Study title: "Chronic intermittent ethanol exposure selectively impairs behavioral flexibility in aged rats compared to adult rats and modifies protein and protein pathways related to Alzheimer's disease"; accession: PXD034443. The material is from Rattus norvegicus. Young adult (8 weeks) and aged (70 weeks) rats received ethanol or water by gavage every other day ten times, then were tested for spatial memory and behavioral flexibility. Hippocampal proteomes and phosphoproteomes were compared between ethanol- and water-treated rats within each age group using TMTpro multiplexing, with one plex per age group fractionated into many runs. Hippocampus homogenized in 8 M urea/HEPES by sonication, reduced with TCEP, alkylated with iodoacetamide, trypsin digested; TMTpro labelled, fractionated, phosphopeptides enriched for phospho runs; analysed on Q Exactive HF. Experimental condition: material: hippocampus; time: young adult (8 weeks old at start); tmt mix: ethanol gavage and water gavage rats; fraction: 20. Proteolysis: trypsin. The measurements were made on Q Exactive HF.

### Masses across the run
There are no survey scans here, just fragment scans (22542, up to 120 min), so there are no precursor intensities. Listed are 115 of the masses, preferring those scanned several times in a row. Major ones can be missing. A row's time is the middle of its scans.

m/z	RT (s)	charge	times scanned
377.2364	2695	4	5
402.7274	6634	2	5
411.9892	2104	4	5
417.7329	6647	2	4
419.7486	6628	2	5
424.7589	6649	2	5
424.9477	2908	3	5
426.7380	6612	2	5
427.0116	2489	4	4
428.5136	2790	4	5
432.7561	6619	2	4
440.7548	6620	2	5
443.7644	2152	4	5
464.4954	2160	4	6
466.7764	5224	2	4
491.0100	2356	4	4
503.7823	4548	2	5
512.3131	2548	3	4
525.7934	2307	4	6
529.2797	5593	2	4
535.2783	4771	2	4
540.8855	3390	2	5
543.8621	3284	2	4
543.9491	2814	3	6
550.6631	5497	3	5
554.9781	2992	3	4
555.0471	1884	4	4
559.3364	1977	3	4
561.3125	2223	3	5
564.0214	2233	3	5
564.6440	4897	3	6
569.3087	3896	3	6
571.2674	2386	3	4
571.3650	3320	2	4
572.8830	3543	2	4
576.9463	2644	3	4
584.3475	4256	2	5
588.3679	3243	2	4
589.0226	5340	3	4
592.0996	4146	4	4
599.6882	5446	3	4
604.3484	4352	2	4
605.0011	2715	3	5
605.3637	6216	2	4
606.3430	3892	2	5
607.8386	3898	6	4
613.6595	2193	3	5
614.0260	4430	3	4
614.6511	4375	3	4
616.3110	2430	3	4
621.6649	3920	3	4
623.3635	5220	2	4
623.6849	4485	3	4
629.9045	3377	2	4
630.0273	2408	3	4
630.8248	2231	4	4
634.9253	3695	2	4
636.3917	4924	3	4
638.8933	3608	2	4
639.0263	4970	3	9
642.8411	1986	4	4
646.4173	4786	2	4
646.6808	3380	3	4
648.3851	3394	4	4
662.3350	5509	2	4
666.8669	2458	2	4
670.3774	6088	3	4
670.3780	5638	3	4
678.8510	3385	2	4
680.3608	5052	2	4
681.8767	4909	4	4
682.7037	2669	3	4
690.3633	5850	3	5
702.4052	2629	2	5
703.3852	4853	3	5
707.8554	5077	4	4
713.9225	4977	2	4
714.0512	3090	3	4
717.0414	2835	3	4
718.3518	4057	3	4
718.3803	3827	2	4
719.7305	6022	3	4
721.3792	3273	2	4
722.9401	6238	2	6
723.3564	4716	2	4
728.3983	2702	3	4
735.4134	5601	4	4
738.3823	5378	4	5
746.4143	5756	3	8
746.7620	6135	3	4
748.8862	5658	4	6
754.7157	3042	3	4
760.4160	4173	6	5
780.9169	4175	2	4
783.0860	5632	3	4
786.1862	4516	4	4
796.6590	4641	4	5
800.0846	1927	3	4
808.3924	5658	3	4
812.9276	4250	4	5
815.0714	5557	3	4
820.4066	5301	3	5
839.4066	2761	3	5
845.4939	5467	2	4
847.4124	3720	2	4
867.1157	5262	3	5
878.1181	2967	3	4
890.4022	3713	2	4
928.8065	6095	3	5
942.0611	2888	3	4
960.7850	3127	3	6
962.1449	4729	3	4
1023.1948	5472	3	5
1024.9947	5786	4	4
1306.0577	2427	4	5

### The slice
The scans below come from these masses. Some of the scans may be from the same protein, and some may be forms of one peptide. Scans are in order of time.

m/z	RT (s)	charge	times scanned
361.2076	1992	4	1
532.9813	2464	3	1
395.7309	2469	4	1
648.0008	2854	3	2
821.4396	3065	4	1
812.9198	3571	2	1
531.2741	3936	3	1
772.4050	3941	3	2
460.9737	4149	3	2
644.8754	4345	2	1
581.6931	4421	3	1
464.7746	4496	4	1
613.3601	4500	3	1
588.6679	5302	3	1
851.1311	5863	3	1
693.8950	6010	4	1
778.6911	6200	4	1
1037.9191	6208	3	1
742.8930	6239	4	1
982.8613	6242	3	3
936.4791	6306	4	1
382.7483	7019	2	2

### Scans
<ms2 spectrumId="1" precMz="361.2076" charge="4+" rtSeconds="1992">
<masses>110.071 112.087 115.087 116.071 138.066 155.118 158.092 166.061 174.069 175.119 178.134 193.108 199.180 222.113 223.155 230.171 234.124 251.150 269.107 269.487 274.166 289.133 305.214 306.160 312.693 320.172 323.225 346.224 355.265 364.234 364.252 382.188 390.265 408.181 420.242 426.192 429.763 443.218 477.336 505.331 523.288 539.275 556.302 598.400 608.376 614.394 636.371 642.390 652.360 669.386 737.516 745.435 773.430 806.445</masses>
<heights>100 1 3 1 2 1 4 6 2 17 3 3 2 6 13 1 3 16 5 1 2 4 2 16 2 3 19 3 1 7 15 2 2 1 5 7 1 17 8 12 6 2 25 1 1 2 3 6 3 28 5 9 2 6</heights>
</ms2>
Ions assigned:
- y1, 175.119
- y2, 306.160
- y3, 443.218
- y3++, 222.113
- y4, 556.302
- y5, 669.386
- y6, 806.445
- y6+++, 269.487
- b2, 523.288
- b3, 636.371
- b4, 773.430
- y1-NH3, 158.092
- y2-NH3, 289.133
- y3-NH3, 426.192
- y4-NH3, 539.275
- y5-NH3, 652.360
- a3, 608.376
- a4, 745.435
- internal IH-CO, 223.155
- internal IH, 251.150
- internal HM, 269.107
- internal IHL, 364.234
- internal IHM, 382.188
- H immonium, 110.071
- R-NH3 immonium, 112.087
- intact tag, 305.214
Peptide matches:
1. [TMTpro]-MSIHLIHMR (tentative)
2. [TMTpro]-MSLHLIHMR (tentative)
The I/L forms fit the peaks equally well.

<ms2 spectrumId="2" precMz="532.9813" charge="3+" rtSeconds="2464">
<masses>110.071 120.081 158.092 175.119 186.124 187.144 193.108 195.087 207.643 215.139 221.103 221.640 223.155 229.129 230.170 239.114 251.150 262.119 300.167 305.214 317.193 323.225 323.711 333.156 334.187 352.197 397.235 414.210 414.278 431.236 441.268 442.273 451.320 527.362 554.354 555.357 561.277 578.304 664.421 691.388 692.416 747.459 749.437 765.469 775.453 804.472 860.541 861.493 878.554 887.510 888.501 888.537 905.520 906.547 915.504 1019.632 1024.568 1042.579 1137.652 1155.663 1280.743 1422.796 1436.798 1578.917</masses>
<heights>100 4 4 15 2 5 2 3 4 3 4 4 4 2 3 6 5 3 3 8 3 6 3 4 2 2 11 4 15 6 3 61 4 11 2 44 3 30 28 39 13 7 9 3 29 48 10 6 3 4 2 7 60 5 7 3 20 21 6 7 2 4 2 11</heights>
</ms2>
Ions assigned:
- y1, 175.119
- y3, 317.193
- y4, 431.236
- y5, 578.304
- y6, 691.388
- y7, 804.472
- y8, 905.520
- y9, 1042.579
- y10, 1155.663
- b1, 442.273
- b1++, 221.640
- b2, 555.357
- b3, 692.416
- b4++, 397.235
- b5, 906.547
- b6, 1019.632
- b8, 1280.743
- y1-NH3, 158.092
- y2-NH3, 229.129
- y3-NH3, 300.167
- y4-NH3, 414.210
- y5-NH3, 561.277
- y8-H2O, 887.510
- y8-NH3, 888.501
- y9-H2O, 1024.568
- y10-H2O, 1137.652
- b4-H2O, 775.453
- b5-H2O, 888.537
- a1, 414.278
- a2, 527.362
- a3, 664.421
- a5, 878.554
- internal TL-CO, 187.144
- internal TL, 215.139
- internal HT-H2O, 221.103
- internal LH-CO, 223.155
- internal HT, 239.114
- internal LH, 251.150
- internal FN, 262.119
- internal FNA, 333.156
- internal LHT-H2O, 334.187
- internal LHT, 352.197
- H immonium, 110.071
- F immonium, 120.081
- intact tag, 305.214
Peptide matches:
1. [TMTpro]-HLHTLIFNAAR (firm)

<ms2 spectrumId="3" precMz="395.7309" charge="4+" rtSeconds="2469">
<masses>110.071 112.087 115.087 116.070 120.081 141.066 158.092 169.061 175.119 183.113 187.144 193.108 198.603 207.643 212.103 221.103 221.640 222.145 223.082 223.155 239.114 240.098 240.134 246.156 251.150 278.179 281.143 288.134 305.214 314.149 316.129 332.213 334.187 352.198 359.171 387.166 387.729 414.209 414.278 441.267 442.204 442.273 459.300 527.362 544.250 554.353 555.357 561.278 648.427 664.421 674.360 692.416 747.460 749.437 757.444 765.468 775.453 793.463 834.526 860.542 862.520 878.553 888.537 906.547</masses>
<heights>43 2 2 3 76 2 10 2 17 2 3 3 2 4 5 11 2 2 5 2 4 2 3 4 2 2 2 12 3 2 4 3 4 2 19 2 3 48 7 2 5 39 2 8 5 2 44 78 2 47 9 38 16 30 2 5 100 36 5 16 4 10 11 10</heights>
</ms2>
Against scan 2, this peptide measures about 17.03 Da lighter. Shared peaks include that scan's b1, b1++, b2, b3, b5 and y1. Moved by the same mass: scan 2's y4 to 414.209, y5 to 561.278, y6 to 674.360.
Ions assigned:
- y1, 175.119
- y2, 246.156
- y4, 414.209
- y5, 561.278
- y5++, 281.143
- y6, 674.360
- b1, 442.273
- b1++, 221.640
- b2, 555.357
- b2++, 278.179
- b3, 692.416
- b4, 793.463
- b5, 906.547
- y1-NH3, 158.092
- y5-NH3, 544.250
- b4-H2O, 775.453
- b5-H2O, 888.537
- a1, 414.278
- a2, 527.362
- a3, 664.421
- a4, 765.468
- a5, 878.553
- internal N[Ammonia-loss]A-CO, 141.066
- internal N[Ammonia-loss]A, 169.061
- internal HT-H2O, 221.103
- internal LH-CO, 223.155
- internal HT, 239.114
- internal N[Ammonia-loss]AA, 240.098
- internal LH, 251.150
- internal FN[Ammonia-loss]A, 316.129
- internal LHT-H2O, 334.187
- internal LHT, 352.198
- internal FN[Ammonia-loss]AA, 387.166
- H immonium, 110.071
- R-NH3 immonium, 112.087
- F immonium, 120.081
- intact tag, 305.214
Peptide matches:
1. [TMTpro]-HLHTLIFN[Ammonia-loss]AAR (fair)

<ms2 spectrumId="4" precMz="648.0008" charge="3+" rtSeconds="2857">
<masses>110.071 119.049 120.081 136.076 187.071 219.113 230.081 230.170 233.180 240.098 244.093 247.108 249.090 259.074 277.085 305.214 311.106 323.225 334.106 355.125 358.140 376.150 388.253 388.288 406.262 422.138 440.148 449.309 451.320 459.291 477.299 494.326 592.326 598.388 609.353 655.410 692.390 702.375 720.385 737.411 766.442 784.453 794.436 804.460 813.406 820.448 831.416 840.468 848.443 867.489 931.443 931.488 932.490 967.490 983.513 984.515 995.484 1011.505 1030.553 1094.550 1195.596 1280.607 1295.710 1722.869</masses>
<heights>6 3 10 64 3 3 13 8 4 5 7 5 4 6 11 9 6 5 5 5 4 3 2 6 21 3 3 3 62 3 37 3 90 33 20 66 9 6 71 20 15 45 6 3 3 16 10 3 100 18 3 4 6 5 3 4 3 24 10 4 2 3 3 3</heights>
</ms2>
Ions assigned:
- y1, 451.320
- y2, 598.388
- y3, 655.410
- y4, 784.453
- y5, 931.488
- y6, 1094.550
- b1, 406.262
- b2, 477.299
- b3, 592.326
- b4, 720.385
- b5, 848.443
- b6, 1011.505
- y4-H2O, 766.442
- y5-CH4SO, 867.489
- y6-CH4SO, 1030.553
- b2-H2O, 459.291
- b4-H2O, 702.375
- b5-NH3, 831.416
- b9-CH4SO, 1280.607
- a2, 449.309
- a4, 692.390
- a5, 820.448
- a6, 983.513
- internal AD, 187.071
- internal DQ, 244.093
- internal M[Oxidation]E-CO, 249.090
- internal M[Oxidation]E-H2O, 259.074
- internal M[Oxidation]E, 277.085
- internal YM[Oxidation], 311.106
- internal M[Oxidation]EG, 334.106
- internal YM[Oxidation]E-H2O, 422.138
- internal YM[Oxidation]E, 440.148
- F immonium, 120.081
- Y immonium, 136.076
- intact tag, 305.214
Peptide matches:
1. [TMTpro]-TADQQYM[Oxidation]EGFK[TMTpro] (firm)

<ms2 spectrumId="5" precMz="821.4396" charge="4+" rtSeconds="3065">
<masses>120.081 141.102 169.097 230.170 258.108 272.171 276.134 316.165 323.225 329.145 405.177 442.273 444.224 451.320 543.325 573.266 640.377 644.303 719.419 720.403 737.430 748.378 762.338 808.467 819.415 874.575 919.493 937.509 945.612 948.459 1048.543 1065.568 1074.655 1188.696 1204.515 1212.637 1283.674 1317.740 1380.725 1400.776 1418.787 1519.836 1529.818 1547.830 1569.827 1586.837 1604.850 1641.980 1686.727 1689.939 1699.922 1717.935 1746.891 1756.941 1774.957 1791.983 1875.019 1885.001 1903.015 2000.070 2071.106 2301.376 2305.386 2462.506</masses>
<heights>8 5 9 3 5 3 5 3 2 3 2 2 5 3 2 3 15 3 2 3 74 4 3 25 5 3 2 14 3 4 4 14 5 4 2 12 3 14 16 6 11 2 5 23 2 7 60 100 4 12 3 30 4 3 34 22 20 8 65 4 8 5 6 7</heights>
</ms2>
Ions assigned:
- y2, 272.171
- y5, 543.325
- y6, 640.377
- y7, 737.430
- y8, 808.467
- y9, 937.509
- y10, 1065.568
- y11, 1212.637
- y12, 1283.674
- y13, 1380.725
- b1, 442.273
- b2, 874.575
- b3, 945.612
- b4, 1074.655
- b5, 1188.696
- b6, 1317.740
- b7, 1418.787
- b8, 1547.830
- b9, 1604.850
- b10, 1717.935
- b11, 1774.957
- b12, 1903.015
- b13, 2000.070
- b14, 2071.106
- y7-H2O, 719.419
- y7-NH3, 720.403
- y9-H2O, 919.493
- y10-NH3, 1048.543
- b7-H2O, 1400.776
- b8-H2O, 1529.818
- b9-H2O, 1586.837
- b10-H2O, 1699.922
- b11-H2O, 1756.941
- b12-H2O, 1885.001
- a8, 1519.836
- a10, 1689.939
- a12, 1875.019
- internal PA-CO, 141.102
- internal PA, 169.097
- internal QE, 258.108
- internal FQ, 276.134
- internal PAF, 316.165
- internal QEA, 329.145
- internal FQE, 405.177
- internal QPAF, 444.224
- internal PAFQE, 573.266
- internal PAFQEA, 644.303
- F immonium, 120.081
Peptide matches:
1. [TMTpro]-HK[TMTpro]AENETEGLGQPAFQEAPPGTLPR (firm)

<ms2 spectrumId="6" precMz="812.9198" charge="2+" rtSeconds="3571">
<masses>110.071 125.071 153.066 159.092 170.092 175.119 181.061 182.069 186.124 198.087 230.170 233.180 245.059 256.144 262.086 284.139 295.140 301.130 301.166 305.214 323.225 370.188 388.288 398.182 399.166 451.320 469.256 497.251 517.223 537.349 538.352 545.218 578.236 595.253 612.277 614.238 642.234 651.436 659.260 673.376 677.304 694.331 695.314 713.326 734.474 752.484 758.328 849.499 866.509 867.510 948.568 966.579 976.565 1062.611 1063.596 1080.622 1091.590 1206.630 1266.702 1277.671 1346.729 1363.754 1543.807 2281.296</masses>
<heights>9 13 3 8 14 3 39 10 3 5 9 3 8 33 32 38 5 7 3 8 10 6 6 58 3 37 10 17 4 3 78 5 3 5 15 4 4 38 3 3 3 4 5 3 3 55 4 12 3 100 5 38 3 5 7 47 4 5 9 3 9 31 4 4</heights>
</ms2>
Ions assigned:
- y1, 451.320
- y2, 538.352
- y3, 651.436
- y4, 752.484
- y5, 867.510
- y6, 966.579
- y7, 1080.622
- y8, 1266.702
- y9, 1363.754
- b2, 262.086
- b4, 545.218
- b5, 659.260
- b6, 758.328
- y4-H2O, 734.474
- y5-H2O, 849.499
- y6-H2O, 948.568
- y7-H2O, 1062.611
- y7-NH3, 1063.596
- y9-NH3, 1346.729
- y9-H2O++, 673.376
- b2-CH4SO, 198.087
- b2-NH3, 245.059
- b3-CH4SO, 295.140
- b5-NH3, 642.234
- b6-CH4SO, 694.331
- a4, 517.223
- internal PW-CO, 256.144
- internal PW, 284.139
- internal WN, 301.130
- internal PWN, 398.182
- internal PWNV, 497.251
- internal PWNVD, 612.277
- internal PWNVDT, 713.326
- W immonium, 159.092
- intact tag, 305.214
Peptide matches:
1. NM[Oxidation]PWNVDTLSK[TMTpro] (firm)

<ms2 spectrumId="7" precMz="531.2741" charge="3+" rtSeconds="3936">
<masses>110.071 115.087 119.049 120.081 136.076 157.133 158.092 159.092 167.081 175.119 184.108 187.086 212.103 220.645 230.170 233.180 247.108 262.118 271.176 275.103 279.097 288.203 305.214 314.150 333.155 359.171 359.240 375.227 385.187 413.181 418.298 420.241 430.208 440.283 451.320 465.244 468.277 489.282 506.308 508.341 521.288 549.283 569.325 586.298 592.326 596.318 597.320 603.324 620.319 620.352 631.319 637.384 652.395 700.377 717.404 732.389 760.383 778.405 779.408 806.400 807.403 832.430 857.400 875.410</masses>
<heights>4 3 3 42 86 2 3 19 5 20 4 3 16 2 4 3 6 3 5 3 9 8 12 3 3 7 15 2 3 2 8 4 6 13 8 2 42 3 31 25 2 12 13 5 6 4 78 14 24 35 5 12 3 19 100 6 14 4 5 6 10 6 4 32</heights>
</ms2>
Ions assigned:
- y1, 175.119
- y2, 288.203
- y3, 359.240
- y4, 506.308
- y5, 620.352
- y6, 717.404
- y7, 832.430
- b1, 468.277
- b2, 597.320
- b3, 760.383
- b4, 875.410
- y1-NH3, 158.092
- y2-NH3, 271.176
- y4-NH3, 489.282
- y5-NH3, 603.324
- y6-NH3, 700.377
- b4-H2O, 857.400
- a1, 440.283
- a2, 569.325
- a3, 732.389
- internal PN-CO, 184.108
- internal PN, 212.103
- internal NF, 262.118
- internal YD, 279.097
- internal NFA, 333.155
- internal PNF, 359.171
- internal PNFA, 430.208
- F immonium, 120.081
- Y immonium, 136.076
- intact tag, 305.214
Peptide matches:
1. [TMTpro]-YEYDPNFAIR (firm)

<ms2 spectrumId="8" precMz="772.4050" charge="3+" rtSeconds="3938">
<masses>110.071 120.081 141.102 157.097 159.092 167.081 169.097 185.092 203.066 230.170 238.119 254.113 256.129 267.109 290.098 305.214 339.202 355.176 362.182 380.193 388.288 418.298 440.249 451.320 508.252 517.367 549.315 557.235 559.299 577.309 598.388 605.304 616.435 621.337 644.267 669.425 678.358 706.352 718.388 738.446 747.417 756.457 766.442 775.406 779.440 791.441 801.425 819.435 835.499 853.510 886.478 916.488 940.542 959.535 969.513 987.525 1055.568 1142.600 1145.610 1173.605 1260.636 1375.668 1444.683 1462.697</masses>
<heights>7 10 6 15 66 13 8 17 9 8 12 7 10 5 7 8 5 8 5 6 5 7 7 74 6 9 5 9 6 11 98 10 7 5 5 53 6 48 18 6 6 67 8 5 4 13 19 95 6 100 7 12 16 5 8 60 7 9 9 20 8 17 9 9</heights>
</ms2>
Ions assigned:
- y1, 451.320
- y2, 598.388
- y3, 669.425
- y4, 756.457
- y5, 853.510
- y6, 940.542
- y7, 1055.568
- y8, 1142.600
- b4, 440.249
- b5, 577.309
- b6, 706.352
- b7, 819.435
- b8, 916.488
- b9, 987.525
- b10, 1173.605
- b11, 1260.636
- b12, 1375.668
- b13, 1462.697
- y4-H2O, 738.446
- y5-H2O, 835.499
- b5-H2O, 559.299
- b7-H2O, 801.425
- b9-H2O, 969.513
- b13-H2O, 1444.683
- a5, 549.315
- a6, 678.358
- a7, 791.441
- a9, 959.535
- a10, 1145.610
- internal PA-CO, 141.102
- internal SP-CO, 157.097
- internal SP-H2O, 167.081
- internal PA, 169.097
- internal SP, 185.092
- internal SD, 203.066
- internal PSA-H2O, 238.119
- internal PSA, 256.129
- internal HE, 267.109
- internal SDS, 290.098
- internal PLQ, 339.202
- internal PAW, 355.176
- internal HEL-H2O, 362.182
- internal HEL, 380.193
- internal LQHE, 508.252
- internal PAWSD, 557.235
- internal PLQHE, 605.304
- internal PAWSDS, 644.267
- internal PLQHEL, 718.388
- H immonium, 110.071
- F immonium, 120.081
- W immonium, 159.092
- intact tag, 305.214
Peptide matches:
1. TPLQHELPAWSDSPSAFK[TMTpro] (firm)

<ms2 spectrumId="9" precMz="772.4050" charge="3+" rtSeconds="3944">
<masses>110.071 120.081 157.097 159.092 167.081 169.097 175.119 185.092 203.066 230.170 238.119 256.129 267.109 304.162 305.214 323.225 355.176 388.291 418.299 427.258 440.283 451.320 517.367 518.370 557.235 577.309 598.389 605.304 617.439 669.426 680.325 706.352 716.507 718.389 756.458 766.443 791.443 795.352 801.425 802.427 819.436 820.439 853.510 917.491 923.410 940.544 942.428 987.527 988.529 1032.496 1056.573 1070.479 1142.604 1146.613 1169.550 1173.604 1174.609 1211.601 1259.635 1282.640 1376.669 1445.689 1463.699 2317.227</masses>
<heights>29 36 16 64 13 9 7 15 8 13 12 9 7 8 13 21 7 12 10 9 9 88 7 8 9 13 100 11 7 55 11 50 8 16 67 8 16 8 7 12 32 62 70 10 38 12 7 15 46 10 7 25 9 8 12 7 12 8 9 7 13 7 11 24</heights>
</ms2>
The same precursor as scan 8 and at about the same time. The peaks in common include scan 8's b10, y1, y2, y3, y4, y5, y6 and y8.
Ions assigned:
- y1, 451.320
- y2, 598.389
- y3, 669.426
- y4, 756.458
- y5, 853.510
- y5++, 427.258
- y6, 940.544
- y8, 1142.604
- b5, 577.309
- b6, 706.352
- b7, 819.436
- b9, 987.527
- b10, 1173.604
- b7-H2O, 801.425
- a7, 791.443
- internal SP-CO, 157.097
- internal SP-H2O, 167.081
- internal PA, 169.097
- internal SP, 185.092
- internal SD, 203.066
- internal PSA-H2O, 238.119
- internal PSA, 256.129
- internal HE, 267.109
- internal PAW, 355.176
- internal PAWSD, 557.235
- internal PLQHE, 605.304
- internal PLQHEL, 718.389
- H immonium, 110.071
- F immonium, 120.081
- W immonium, 159.092
- intact tag, 305.214
Peptide matches:
1. TPLQHELPAWSDSPSAFK[TMTpro] (firm)

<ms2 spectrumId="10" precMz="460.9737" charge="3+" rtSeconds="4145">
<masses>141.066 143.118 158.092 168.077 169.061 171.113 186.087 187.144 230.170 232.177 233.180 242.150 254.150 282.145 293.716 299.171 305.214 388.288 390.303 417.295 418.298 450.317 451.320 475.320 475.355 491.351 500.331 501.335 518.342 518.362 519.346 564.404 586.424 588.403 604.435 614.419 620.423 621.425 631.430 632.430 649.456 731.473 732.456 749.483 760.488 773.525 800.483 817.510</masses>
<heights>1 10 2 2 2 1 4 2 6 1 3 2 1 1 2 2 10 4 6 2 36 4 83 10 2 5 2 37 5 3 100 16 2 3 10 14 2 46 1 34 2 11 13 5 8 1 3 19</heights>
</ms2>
Ions assigned:
- y1, 451.320
- y2, 564.404
- y3, 621.425
- y4, 749.483
- b1, 418.298
- b2, 519.346
- b3, 632.430
- b4, 760.488
- b5, 817.510
- y4-H2O, 731.473
- y4-NH3, 732.456
- b2-H2O, 501.335
- b3-H2O, 614.419
- b5-NH3, 800.483
- a1, 390.303
- a2, 491.351
- a3, 604.435
- internal GL-CO, 143.118
- internal QG-CO, 158.092
- internal GL, 171.113
- internal QG, 186.087
- internal IQ, 242.150
- internal IQG, 299.171
- intact tag, 305.214
Peptide matches:
1. [TMTpro]-LTIQGLK[TMTpro] (firm)

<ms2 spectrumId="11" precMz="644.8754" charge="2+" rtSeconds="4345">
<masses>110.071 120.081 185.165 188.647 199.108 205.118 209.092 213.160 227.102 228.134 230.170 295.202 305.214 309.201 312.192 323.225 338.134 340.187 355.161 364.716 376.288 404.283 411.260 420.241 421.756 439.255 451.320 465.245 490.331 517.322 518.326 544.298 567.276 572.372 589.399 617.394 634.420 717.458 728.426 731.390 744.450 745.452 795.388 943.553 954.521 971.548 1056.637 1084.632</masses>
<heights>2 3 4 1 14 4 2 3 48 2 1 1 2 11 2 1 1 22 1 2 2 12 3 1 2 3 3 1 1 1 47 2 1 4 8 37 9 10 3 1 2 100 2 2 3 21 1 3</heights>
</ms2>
Ions assigned:
- y2, 205.118
- y5, 544.298
- b1, 404.283
- b2, 518.326
- b3, 617.394
- b4, 745.452
- b6, 971.548
- b7, 1084.632
- b4-NH3, 728.426
- b6-NH3, 954.521
- a1, 376.288
- a2, 490.331
- a3, 589.399
- a4, 717.458
- a6, 943.553
- a7, 1056.637
- internal LV-CO, 185.165
- internal PE-CO, 199.108
- internal PE-H2O, 209.092
- internal LV, 213.160
- internal PE, 227.102
- internal VQ, 228.134
- internal PEL, 340.187
- internal QPE, 355.161
- internal PELV, 439.255
- intact tag, 305.214
Peptide matches:
1. [TMTpro]-VNVQPELVS (firm)

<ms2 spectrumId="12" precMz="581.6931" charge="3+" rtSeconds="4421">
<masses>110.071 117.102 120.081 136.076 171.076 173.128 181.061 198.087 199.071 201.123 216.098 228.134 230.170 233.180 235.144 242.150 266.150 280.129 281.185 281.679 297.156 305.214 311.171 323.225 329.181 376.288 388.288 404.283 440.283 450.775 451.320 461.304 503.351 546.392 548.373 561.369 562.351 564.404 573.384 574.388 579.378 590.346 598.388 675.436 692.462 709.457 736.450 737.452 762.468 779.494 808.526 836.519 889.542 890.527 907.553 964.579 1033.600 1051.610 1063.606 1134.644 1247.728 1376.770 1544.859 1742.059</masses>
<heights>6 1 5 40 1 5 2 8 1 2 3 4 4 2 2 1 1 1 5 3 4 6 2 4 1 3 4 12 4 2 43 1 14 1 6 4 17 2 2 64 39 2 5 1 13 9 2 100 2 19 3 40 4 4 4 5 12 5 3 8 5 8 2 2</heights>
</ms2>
Ions assigned:
- y1, 451.320
- y2, 579.378
- y3, 692.462
- y4, 779.494
- y5, 907.553
- b1, 404.283
- b2, 503.351
- b3, 574.388
- b4, 737.452
- b5, 836.519
- b6, 964.579
- b7, 1051.610
- y2-H2O, 561.369
- y2-NH3, 562.351
- y2-NH3++, 281.679
- y3-NH3, 675.436
- y4-NH3, 762.468
- y5-H2O, 889.542
- y5-NH3, 890.527
- b7-H2O, 1033.600
- a1, 376.288
- a3, 546.392
- a4, 709.457
- a5, 808.526
- internal SL-CO, 173.128
- internal QS-H2O, 198.087
- internal SL, 201.123
- internal QS, 216.098
- internal VQ, 228.134
- internal LQ, 242.150
- internal QSL-H2O, 311.171
- internal QSL, 329.181
- Y immonium, 136.076
- intact tag, 305.214
Peptide matches:
1. [TMTpro]-VVAYVQSLQK[TMTpro] (firm)

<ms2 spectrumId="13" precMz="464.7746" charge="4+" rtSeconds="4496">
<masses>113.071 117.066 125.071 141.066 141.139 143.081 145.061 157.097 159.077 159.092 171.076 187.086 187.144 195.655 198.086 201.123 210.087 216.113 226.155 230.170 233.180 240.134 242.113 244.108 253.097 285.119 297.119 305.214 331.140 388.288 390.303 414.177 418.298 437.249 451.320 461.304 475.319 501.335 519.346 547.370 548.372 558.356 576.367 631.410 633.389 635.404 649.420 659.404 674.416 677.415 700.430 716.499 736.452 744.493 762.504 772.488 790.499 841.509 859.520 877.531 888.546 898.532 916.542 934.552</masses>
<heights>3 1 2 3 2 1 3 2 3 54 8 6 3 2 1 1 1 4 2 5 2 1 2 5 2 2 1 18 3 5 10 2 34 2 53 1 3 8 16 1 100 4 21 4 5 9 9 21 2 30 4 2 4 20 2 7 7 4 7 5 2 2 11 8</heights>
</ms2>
Ions assigned:
- y1, 451.320
- y2, 548.372
- y3, 635.404
- y4, 736.452
- b1, 418.298
- b2, 519.346
- b3, 576.367
- b4, 677.415
- b5, 790.499
- b6, 877.531
- b7, 934.552
- b2-H2O, 501.335
- b3-H2O, 558.356
- b4-H2O, 659.404
- b5-H2O, 772.488
- b6-H2O, 859.520
- b7-H2O, 916.542
- a1, 390.303
- a4, 649.420
- a5, 762.504
- internal SG-CO, 117.066
- internal TG-H2O, 141.066
- internal SG, 145.061
- internal TG, 159.077
- internal LS, 201.123
- internal GW-CO, 216.113
- internal GW, 244.108
- internal SGW, 331.140
- W immonium, 159.092
- intact tag, 305.214
Peptide matches:
1. [TMTpro]-LTGTLSGWTSPK[TMTpro] (firm)

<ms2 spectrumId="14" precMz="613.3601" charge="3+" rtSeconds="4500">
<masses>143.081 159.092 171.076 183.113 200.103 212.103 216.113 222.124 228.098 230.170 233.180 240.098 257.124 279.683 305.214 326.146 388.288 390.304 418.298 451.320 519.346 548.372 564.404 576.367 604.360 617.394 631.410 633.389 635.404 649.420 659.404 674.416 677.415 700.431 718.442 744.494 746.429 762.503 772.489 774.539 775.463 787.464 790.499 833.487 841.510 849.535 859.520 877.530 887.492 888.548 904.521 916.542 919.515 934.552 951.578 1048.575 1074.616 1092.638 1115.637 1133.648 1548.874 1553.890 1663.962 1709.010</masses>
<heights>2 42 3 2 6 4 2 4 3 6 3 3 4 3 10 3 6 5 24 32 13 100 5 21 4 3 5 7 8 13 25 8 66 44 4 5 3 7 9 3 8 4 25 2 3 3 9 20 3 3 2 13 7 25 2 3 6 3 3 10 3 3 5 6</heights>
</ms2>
Relative to scan 13, the neutral mass is about 18.01 Da lighter. The peaks in common include scan 13's b3, b4, b5, b6, b7, y1, y2 and y3. Shifted by that mass: that scan's y4 to 718.442.
Ions assigned:
- y1, 451.320
- y2, 548.372
- y3, 635.404
- y4, 718.442
- y5, 904.521
- y7, 1048.575
- b1, 418.298
- b2, 519.346
- b3, 576.367
- b4, 677.415
- b5, 790.499
- b6, 877.530
- b7, 934.552
- y3-H2O, 617.394
- y4-H2O, 700.431
- y5-NH3, 887.492
- b4-H2O, 659.404
- b5-H2O, 772.489
- b6-H2O, 859.520
- b7-H2O, 916.542
- a1, 390.304
- a4, 649.420
- a5, 762.503
- a6, 849.535
- internal T[Dehydrated]S-CO, 143.081
- internal T[Dehydrated]S, 171.076
- W immonium, 159.092
- intact tag, 305.214
Peptide matches:
1. [TMTpro]-LTGTLSGWT[Dehydrated]SPK[TMTpro] (good)

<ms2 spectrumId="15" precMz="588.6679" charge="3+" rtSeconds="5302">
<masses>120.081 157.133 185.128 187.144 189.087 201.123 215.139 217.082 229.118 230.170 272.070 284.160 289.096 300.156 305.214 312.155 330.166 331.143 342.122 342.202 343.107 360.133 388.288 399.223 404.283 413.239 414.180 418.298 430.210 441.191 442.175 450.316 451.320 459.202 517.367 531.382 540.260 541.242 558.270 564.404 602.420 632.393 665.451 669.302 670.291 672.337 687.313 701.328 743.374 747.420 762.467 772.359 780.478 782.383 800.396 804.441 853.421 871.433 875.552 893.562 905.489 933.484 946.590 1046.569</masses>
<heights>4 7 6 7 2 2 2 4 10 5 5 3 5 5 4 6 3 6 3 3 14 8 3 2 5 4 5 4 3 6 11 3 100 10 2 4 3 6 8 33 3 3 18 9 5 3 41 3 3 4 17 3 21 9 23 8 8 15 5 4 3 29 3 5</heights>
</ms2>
Ions assigned:
- y1, 451.320
- y2, 564.404
- y3, 665.451
- y4, 780.478
- y5, 893.562
- b2, 289.096
- b3, 360.133
- b4, 459.202
- b5, 558.270
- b6, 687.313
- b7, 800.396
- b8, 871.433
- y4-H2O, 762.467
- y5-H2O, 875.552
- y6-H2O, 946.590
- b2-NH3, 272.070
- b3-H2O, 342.122
- b3-NH3, 343.107
- b4-H2O, 441.191
- b4-NH3, 442.175
- b5-H2O, 540.260
- b5-NH3, 541.242
- b6-H2O, 669.302
- b6-NH3, 670.291
- b7-H2O, 782.383
- b8-H2O, 853.421
- internal LA-CO, 157.133
- internal LA, 185.128
- internal TI-CO, 187.144
- internal DT-CO, 189.087
- internal VE-CO, 201.123
- internal TI, 215.139
- internal DT, 217.082
- internal VE, 229.118
- internal ALD, 300.156
- internal LDT-H2O, 312.155
- internal LDT, 330.166
- internal C[Carbamidomethyl]AV, 331.143
- internal VEL, 342.202
- internal AVVE, 399.223
- internal VELA, 413.239
- internal C[Carbamidomethyl]AVV, 430.210
- intact tag, 305.214
Peptide matches:
1. QC[Carbamidomethyl]AVVELALDTIK[TMTpro] (firm)

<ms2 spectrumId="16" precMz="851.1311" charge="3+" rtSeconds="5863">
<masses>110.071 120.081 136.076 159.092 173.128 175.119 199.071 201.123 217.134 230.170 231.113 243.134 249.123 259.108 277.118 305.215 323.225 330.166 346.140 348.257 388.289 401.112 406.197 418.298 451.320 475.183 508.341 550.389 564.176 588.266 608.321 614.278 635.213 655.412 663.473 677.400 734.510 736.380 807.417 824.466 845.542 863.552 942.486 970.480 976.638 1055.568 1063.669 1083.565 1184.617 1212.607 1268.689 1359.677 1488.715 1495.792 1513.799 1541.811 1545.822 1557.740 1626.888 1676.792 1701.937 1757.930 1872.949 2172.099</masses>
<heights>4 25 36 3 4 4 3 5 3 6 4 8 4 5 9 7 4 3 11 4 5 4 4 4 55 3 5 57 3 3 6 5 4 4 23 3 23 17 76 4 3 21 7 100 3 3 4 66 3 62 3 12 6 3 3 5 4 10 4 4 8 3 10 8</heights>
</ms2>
Ions assigned:
- y1, 451.320
- y2, 550.389
- y3, 663.473
- y4, 734.510
- y5, 863.552
- y6, 976.638
- y7, 1063.669
- b3, 608.321
- b4, 736.380
- b5, 807.417
- b6, 970.480
- b7, 1083.565
- b8, 1212.607
- b9, 1359.677
- b10, 1488.715
- y5-H2O, 845.542
- b11-H2O, 1557.740
- a6, 942.486
- a7, 1055.568
- a8, 1184.617
- internal SI-CO, 173.128
- internal SI, 201.123
- internal IE, 243.134
- internal EF-CO, 249.123
- internal EF-H2O, 259.108
- internal EF, 277.118
- internal ESI, 330.166
- internal YIE, 406.197
- F immonium, 120.081
- Y immonium, 136.076
- intact tag, 305.215
Peptide matches:
1. [TMTpro]-TSDQAYIEFESIEAIVK[TMTpro] (firm)

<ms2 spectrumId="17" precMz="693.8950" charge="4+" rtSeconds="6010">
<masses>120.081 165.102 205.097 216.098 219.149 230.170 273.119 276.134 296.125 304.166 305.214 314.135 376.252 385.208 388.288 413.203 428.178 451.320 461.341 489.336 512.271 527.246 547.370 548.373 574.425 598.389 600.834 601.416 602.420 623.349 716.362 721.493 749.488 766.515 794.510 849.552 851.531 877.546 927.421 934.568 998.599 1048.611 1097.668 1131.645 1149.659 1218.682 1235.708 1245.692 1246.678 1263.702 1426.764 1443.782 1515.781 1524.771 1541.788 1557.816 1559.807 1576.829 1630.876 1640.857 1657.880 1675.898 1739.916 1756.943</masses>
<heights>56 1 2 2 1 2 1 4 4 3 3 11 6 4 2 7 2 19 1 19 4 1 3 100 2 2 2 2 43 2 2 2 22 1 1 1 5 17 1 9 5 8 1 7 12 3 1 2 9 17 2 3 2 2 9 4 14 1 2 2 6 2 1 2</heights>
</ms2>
Ions assigned:
- y1, 451.320
- y2, 548.373
- y4, 794.510
- y5, 851.531
- y6, 998.599
- y7, 1097.668
- b1, 376.252
- b2, 489.336
- b3, 602.420
- b4, 749.488
- b5, 877.546
- b6, 934.568
- b7, 1048.611
- b8, 1149.659
- b9, 1263.702
- b12, 1576.829
- b13, 1675.898
- b8-H2O, 1131.645
- b9-H2O, 1245.692
- b9-NH3, 1246.678
- b11-H2O, 1443.782
- b12-NH3, 1559.807
- b13-H2O, 1657.880
- b14-H2O, 1756.943
- a2, 461.341
- a3, 574.425
- a4, 721.493
- a5, 849.552
- a9, 1235.708
- internal FG, 205.097
- internal NT, 216.098
- internal GNT, 273.119
- internal FQ, 276.134
- internal PTD-H2O, 296.125
- internal VFG, 304.166
- internal PTD, 314.135
- internal PTDV, 413.203
- internal NPTD, 428.178
- internal PTDVV, 512.271
- F immonium, 120.081
- intact tag, 305.214
Peptide matches:
1. [TMTpro]-AIIFQGNTNPTDVVFGVFPK[TMTpro] (firm)

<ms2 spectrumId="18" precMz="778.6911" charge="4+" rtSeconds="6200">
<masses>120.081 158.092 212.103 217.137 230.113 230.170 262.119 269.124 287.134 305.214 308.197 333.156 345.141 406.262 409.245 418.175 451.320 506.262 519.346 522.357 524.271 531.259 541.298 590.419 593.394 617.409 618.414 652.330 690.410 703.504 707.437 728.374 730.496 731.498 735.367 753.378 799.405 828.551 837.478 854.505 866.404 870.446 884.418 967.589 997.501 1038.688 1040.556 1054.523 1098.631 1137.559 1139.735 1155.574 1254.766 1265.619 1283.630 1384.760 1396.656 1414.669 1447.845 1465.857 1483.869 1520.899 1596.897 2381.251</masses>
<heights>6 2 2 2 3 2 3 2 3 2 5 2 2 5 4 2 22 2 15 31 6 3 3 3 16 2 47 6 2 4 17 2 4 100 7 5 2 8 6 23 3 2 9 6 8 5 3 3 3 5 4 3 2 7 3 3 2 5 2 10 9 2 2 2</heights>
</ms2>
Ions assigned:
- y1, 451.320
- y2, 522.357
- y3, 593.394
- y4, 707.437
- y5, 854.505
- y6, 967.589
- y7, 1098.631
- y10, 1384.760
- y19, 2381.251
- b1, 406.262
- b2, 519.346
- b3, 618.414
- b4, 731.498
- b5, 828.551
- b7, 1038.688
- b8, 1139.735
- b9, 1254.766
- b11, 1483.869
- y4-NH3, 690.410
- y5-NH3, 837.478
- b11-H2O, 1465.857
- b12-H2O, 1596.897
- a3, 590.419
- a4, 703.504
- internal QT-H2O, 212.103
- internal QT, 230.113
- internal FN, 262.119
- internal GTQ-H2O, 269.124
- internal GTQ, 287.134
- internal LPP, 308.197
- internal FNA, 333.156
- internal TDQ, 345.141
- internal PPLT, 409.245
- internal GTQM, 418.175
- internal PPLTD, 524.271
- internal PPLTDQ, 652.330
- F immonium, 120.081
- intact tag, 305.214
Peptide matches:
1. [TMTpro]-TIVLPPLTDQTMIGTQMIFNAAK[TMTpro] (firm)

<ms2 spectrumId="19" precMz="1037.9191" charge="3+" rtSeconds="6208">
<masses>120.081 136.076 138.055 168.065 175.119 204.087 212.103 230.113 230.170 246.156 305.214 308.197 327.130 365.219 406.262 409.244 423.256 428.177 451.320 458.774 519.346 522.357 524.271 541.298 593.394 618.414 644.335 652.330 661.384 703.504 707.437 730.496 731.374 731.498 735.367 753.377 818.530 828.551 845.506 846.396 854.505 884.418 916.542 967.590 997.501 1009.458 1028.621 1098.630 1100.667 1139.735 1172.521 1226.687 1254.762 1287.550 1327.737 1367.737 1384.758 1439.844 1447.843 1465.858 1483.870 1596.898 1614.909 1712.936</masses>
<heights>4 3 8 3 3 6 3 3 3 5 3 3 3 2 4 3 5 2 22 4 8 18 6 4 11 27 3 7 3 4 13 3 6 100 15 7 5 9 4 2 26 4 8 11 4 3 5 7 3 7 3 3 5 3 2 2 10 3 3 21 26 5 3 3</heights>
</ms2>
The same neutral mass as scan 18, in a different charge state and at about the same time. The peaks in common include scan 18's y1, y2, y3, y4, y5, y6, y7 and y10.
Ions assigned:
- y1, 451.320
- y2, 522.357
- y3, 593.394
- y4, 707.437
- y5, 854.505
- y6, 967.590
- y7, 1098.630
- y8, 1226.687
- y9, 1327.737
- y10, 1384.758
- b1, 406.262
- b2, 519.346
- b3, 618.414
- b4, 731.498
- b5, 828.551
- b8, 1139.735
- b9, 1254.762
- b11, 1483.870
- b12, 1614.909
- y10-NH3, 1367.737
- b11-H2O, 1465.858
- b12-H2O, 1596.898
- a4, 703.504
- internal QT-H2O, 212.103
- internal QT, 230.113
- internal LPP, 308.197
- internal PPLT, 409.244
- internal PPLTD, 524.271
- internal PPLTDQ, 652.330
- F immonium, 120.081
- intact tag, 305.214
Peptide matches:
1. [TMTpro]-TIVLPPLTDQTMIGTQMIFNAAK[TMTpro] (firm)

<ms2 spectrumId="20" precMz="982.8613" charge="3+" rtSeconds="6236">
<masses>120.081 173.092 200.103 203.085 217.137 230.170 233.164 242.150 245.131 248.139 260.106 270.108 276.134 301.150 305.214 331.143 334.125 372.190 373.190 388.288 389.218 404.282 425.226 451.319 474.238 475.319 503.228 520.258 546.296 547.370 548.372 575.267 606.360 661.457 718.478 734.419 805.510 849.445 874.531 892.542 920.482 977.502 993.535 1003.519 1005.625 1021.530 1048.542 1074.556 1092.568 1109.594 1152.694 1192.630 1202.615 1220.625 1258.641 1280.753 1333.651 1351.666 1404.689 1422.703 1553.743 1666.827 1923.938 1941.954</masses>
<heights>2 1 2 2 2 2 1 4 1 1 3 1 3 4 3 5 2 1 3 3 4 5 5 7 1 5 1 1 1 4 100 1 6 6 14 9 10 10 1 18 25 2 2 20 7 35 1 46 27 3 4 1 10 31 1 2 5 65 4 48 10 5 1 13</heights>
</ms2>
Ions assigned:
- y1, 451.319
- y2, 548.372
- y3, 661.457
- y4, 718.478
- y5, 805.510
- y6, 892.542
- y7, 1005.625
- y8, 1152.694
- y9, 1280.753
- b1, 404.282
- b2, 475.319
- b3, 606.360
- b4, 734.419
- b5, 849.445
- b6, 920.482
- b7, 1021.530
- b8, 1092.568
- b9, 1220.625
- b10, 1351.666
- b11, 1422.703
- b12, 1553.743
- b13, 1666.827
- b15, 1941.954
- y6-H2O, 874.531
- b7-H2O, 1003.519
- b8-H2O, 1074.556
- b9-H2O, 1202.615
- b10-H2O, 1333.651
- b11-H2O, 1404.689
- b15-H2O, 1923.938
- a7, 993.535
- a9, 1192.630
- internal AT, 173.092
- internal AQ, 200.103
- internal AM, 203.085
- internal ML-CO, 217.137
- internal LQ, 242.150
- internal ML, 245.131
- internal QF-CO, 248.139
- internal MQ, 260.106
- internal QF, 276.134
- internal TAQ, 301.150
- internal AMQ, 331.143
- internal MAM, 334.125
- internal ATAQ, 372.190
- internal MLQ, 373.190
- internal LQF, 389.218
- internal MLQF, 520.258
- F immonium, 120.081
- intact tag, 305.214
Peptide matches:
1. [TMTpro]-VAMQDATAQMAMLQFISSGLPK[TMTpro] (firm)

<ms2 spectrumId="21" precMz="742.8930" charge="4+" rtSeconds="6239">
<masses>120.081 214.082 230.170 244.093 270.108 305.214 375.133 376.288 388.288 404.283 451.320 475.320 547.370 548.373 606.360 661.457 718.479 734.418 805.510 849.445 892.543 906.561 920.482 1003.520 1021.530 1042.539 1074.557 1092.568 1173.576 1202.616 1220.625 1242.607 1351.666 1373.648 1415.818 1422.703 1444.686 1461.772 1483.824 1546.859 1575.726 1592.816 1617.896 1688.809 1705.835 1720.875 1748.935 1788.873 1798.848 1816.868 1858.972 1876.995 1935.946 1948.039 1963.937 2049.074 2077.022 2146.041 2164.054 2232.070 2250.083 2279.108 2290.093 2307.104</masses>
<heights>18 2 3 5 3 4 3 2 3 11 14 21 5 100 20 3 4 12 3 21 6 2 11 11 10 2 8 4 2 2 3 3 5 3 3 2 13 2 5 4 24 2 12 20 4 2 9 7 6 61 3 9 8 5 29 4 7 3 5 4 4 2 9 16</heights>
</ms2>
Ions assigned: no assignments
Peptide matches: no peptide assigned

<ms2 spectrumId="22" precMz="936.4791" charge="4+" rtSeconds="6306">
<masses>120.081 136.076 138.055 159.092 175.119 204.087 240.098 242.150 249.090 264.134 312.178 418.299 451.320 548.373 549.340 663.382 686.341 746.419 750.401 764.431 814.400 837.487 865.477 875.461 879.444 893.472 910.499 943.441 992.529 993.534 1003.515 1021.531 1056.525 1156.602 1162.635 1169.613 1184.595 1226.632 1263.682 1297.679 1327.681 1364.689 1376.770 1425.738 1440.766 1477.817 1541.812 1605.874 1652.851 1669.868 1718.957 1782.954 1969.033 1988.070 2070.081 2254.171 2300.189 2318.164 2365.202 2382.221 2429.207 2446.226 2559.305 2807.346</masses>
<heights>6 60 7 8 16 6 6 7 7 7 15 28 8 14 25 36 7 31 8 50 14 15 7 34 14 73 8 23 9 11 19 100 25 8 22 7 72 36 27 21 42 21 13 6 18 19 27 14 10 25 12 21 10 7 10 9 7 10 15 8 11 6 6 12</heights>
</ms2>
Ions assigned:
- y1, 175.119
- y2, 312.178
- y5, 686.341
- y6, 814.400
- y7, 943.441
- y8, 1056.525
- y9, 1169.613
- y10, 1226.632
- y11, 1327.681
- y12, 1440.766
- y13, 1541.812
- y14, 1669.868
- y15, 1782.954
- y16, 1969.033
- y17, 2070.081
- y19, 2318.164
- y20, 2446.226
- y21, 2559.305
- b1, 418.299
- b2, 549.340
- b3, 663.382
- b4, 764.431
- b5, 893.472
- b6, 1021.531
- b7, 1184.595
- b8, 1297.679
- b9, 1425.738
- y6-CH4SO, 750.401
- y7-CH4SO, 879.444
- y8-CH4SO, 992.529
- y10-CH4SO, 1162.635
- y11-CH4SO, 1263.682
- y12-CH4SO, 1376.770
- y13-CH4SO, 1477.817
- y14-CH4SO, 1605.874
- y14-NH3, 1652.851
- y15-CH4SO, 1718.957
- y19-CH4SO, 2254.171
- y20-CH4SO, 2382.221
- y20-NH3, 2429.207
- b4-H2O, 746.419
- b5-H2O, 875.461
- b6-H2O, 1003.515
- a5, 865.477
- a6, 993.534
- a7, 1156.602
- internal IQ, 242.150
- internal TM[Oxidation], 249.090
- Y immonium, 136.076
- W immonium, 159.092
Peptide matches:
1. [TMTpro]-IMNTEQYIQTM[Oxidation]TWLQTLTGLLEQM[Oxidation]QVHR (firm)

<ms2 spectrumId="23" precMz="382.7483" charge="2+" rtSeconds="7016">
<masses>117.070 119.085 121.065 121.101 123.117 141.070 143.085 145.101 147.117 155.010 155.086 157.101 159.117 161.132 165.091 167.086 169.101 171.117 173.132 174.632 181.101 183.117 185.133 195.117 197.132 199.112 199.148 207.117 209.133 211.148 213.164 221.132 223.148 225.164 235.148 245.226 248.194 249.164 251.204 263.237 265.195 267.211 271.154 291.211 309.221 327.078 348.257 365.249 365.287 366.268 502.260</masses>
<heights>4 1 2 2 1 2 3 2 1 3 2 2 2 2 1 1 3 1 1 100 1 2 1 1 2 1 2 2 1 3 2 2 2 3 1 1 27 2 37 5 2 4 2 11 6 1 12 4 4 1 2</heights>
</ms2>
Ions assigned: no assignments
Peptide matches: no confident match

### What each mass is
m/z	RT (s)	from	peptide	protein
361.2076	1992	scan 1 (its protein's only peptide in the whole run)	[TMTpro]-MSIHLIHMR (I or L uncertain)	Higd1a (rests on one peptide)
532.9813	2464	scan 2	[TMTpro]-HLHTLIFNAAR	Nt5dc3
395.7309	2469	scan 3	[TMTpro]-HLHTLIFN[Ammonia-loss]AAR (uncertain)	Nt5dc3, if the peptide is right
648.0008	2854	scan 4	[TMTpro]-TADQQYM[Oxidation]EGFK[TMTpro]	Cdc37
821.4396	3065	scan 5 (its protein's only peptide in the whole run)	[TMTpro]-HK[TMTpro]AENETEGLGQPAFQEAPPGTLPR	Klhdc7a (rests on one peptide)
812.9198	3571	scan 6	NM[Oxidation]PWNVDTLSK[TMTpro]	Cdc37
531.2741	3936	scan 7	[TMTpro]-YEYDPNFAIR	Nt5dc3
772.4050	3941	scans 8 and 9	TPLQHELPAWSDSPSAFK[TMTpro]	Nt5dc3
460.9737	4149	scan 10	[TMTpro]-LTIQGLK[TMTpro]	Aco2
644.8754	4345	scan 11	[TMTpro]-VNVQPELVS	Rabggtb
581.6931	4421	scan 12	[TMTpro]-VVAYVQSLQK[TMTpro]	Rabggtb
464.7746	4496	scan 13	[TMTpro]-LTGTLSGWTSPK[TMTpro]	Aco2
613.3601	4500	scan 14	[TMTpro]-LTGTLSGWT[Dehydrated]SPK[TMTpro]	Aco2
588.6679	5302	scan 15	QC[Carbamidomethyl]AVVELALDTIK[TMTpro]	Unc13a
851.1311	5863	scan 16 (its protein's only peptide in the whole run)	[TMTpro]-TSDQAYIEFESIEAIVK[TMTpro]	Inppl1 (rests on one peptide)
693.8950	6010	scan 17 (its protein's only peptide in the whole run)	[TMTpro]-AIIFQGNTNPTDVVFGVFPK[TMTpro]	Nrp1 (rests on one peptide)
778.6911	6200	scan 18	[TMTpro]-TIVLPPLTDQTMIGTQMIFNAAK[TMTpro]	a variant or close relative of Unc13a
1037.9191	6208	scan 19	[TMTpro]-TIVLPPLTDQTMIGTQMIFNAAK[TMTpro]	a variant or close relative of Unc13a
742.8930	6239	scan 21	not assigned	-
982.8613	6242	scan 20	[TMTpro]-VAMQDATAQMAMLQFISSGLPK[TMTpro]	Aco2
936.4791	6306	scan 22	[TMTpro]-IMNTEQYIQTM[Oxidation]TWLQTLTGLLEQM[Oxidation]QVHR	Nt5dc3
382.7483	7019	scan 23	not assigned	-

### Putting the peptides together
- Scans 2, 7, 8, 9 and 22: 4 peptides of 5'-nucleotidase domain containing 3 (Nt5dc3, D3ZAI6). These scans cover residues 111-121, 137-146, 417-444 and 519-536 of its 546 residues. Scan 3 may belong here too.
- Scans 4 and 6: 2 peptides of Hsp90 co-chaperone Cdc37 (Cdc37, Q63692). These scans cover residues 112-122 and 244-254 of its 379 residues.
- Scans 10, 13, 14 and 20: 3 peptides of Aconitate hydratase, mitochondrial (Aco2, Q9ER34). These scans cover residues 96-117, 234-245 and 724-730 of its 780 residues.
- Scans 11 and 12: 2 peptides of Geranylgeranyl transferase type-2 subunit beta (Rabggtb, Q08603). These scans cover residues 119-128 and 323-331 of its 331 residues.
- Scans 15, 18 and 19: 2 peptides of Protein unc-13 homolog A (Unc13a, Q62768) or of its close relatives.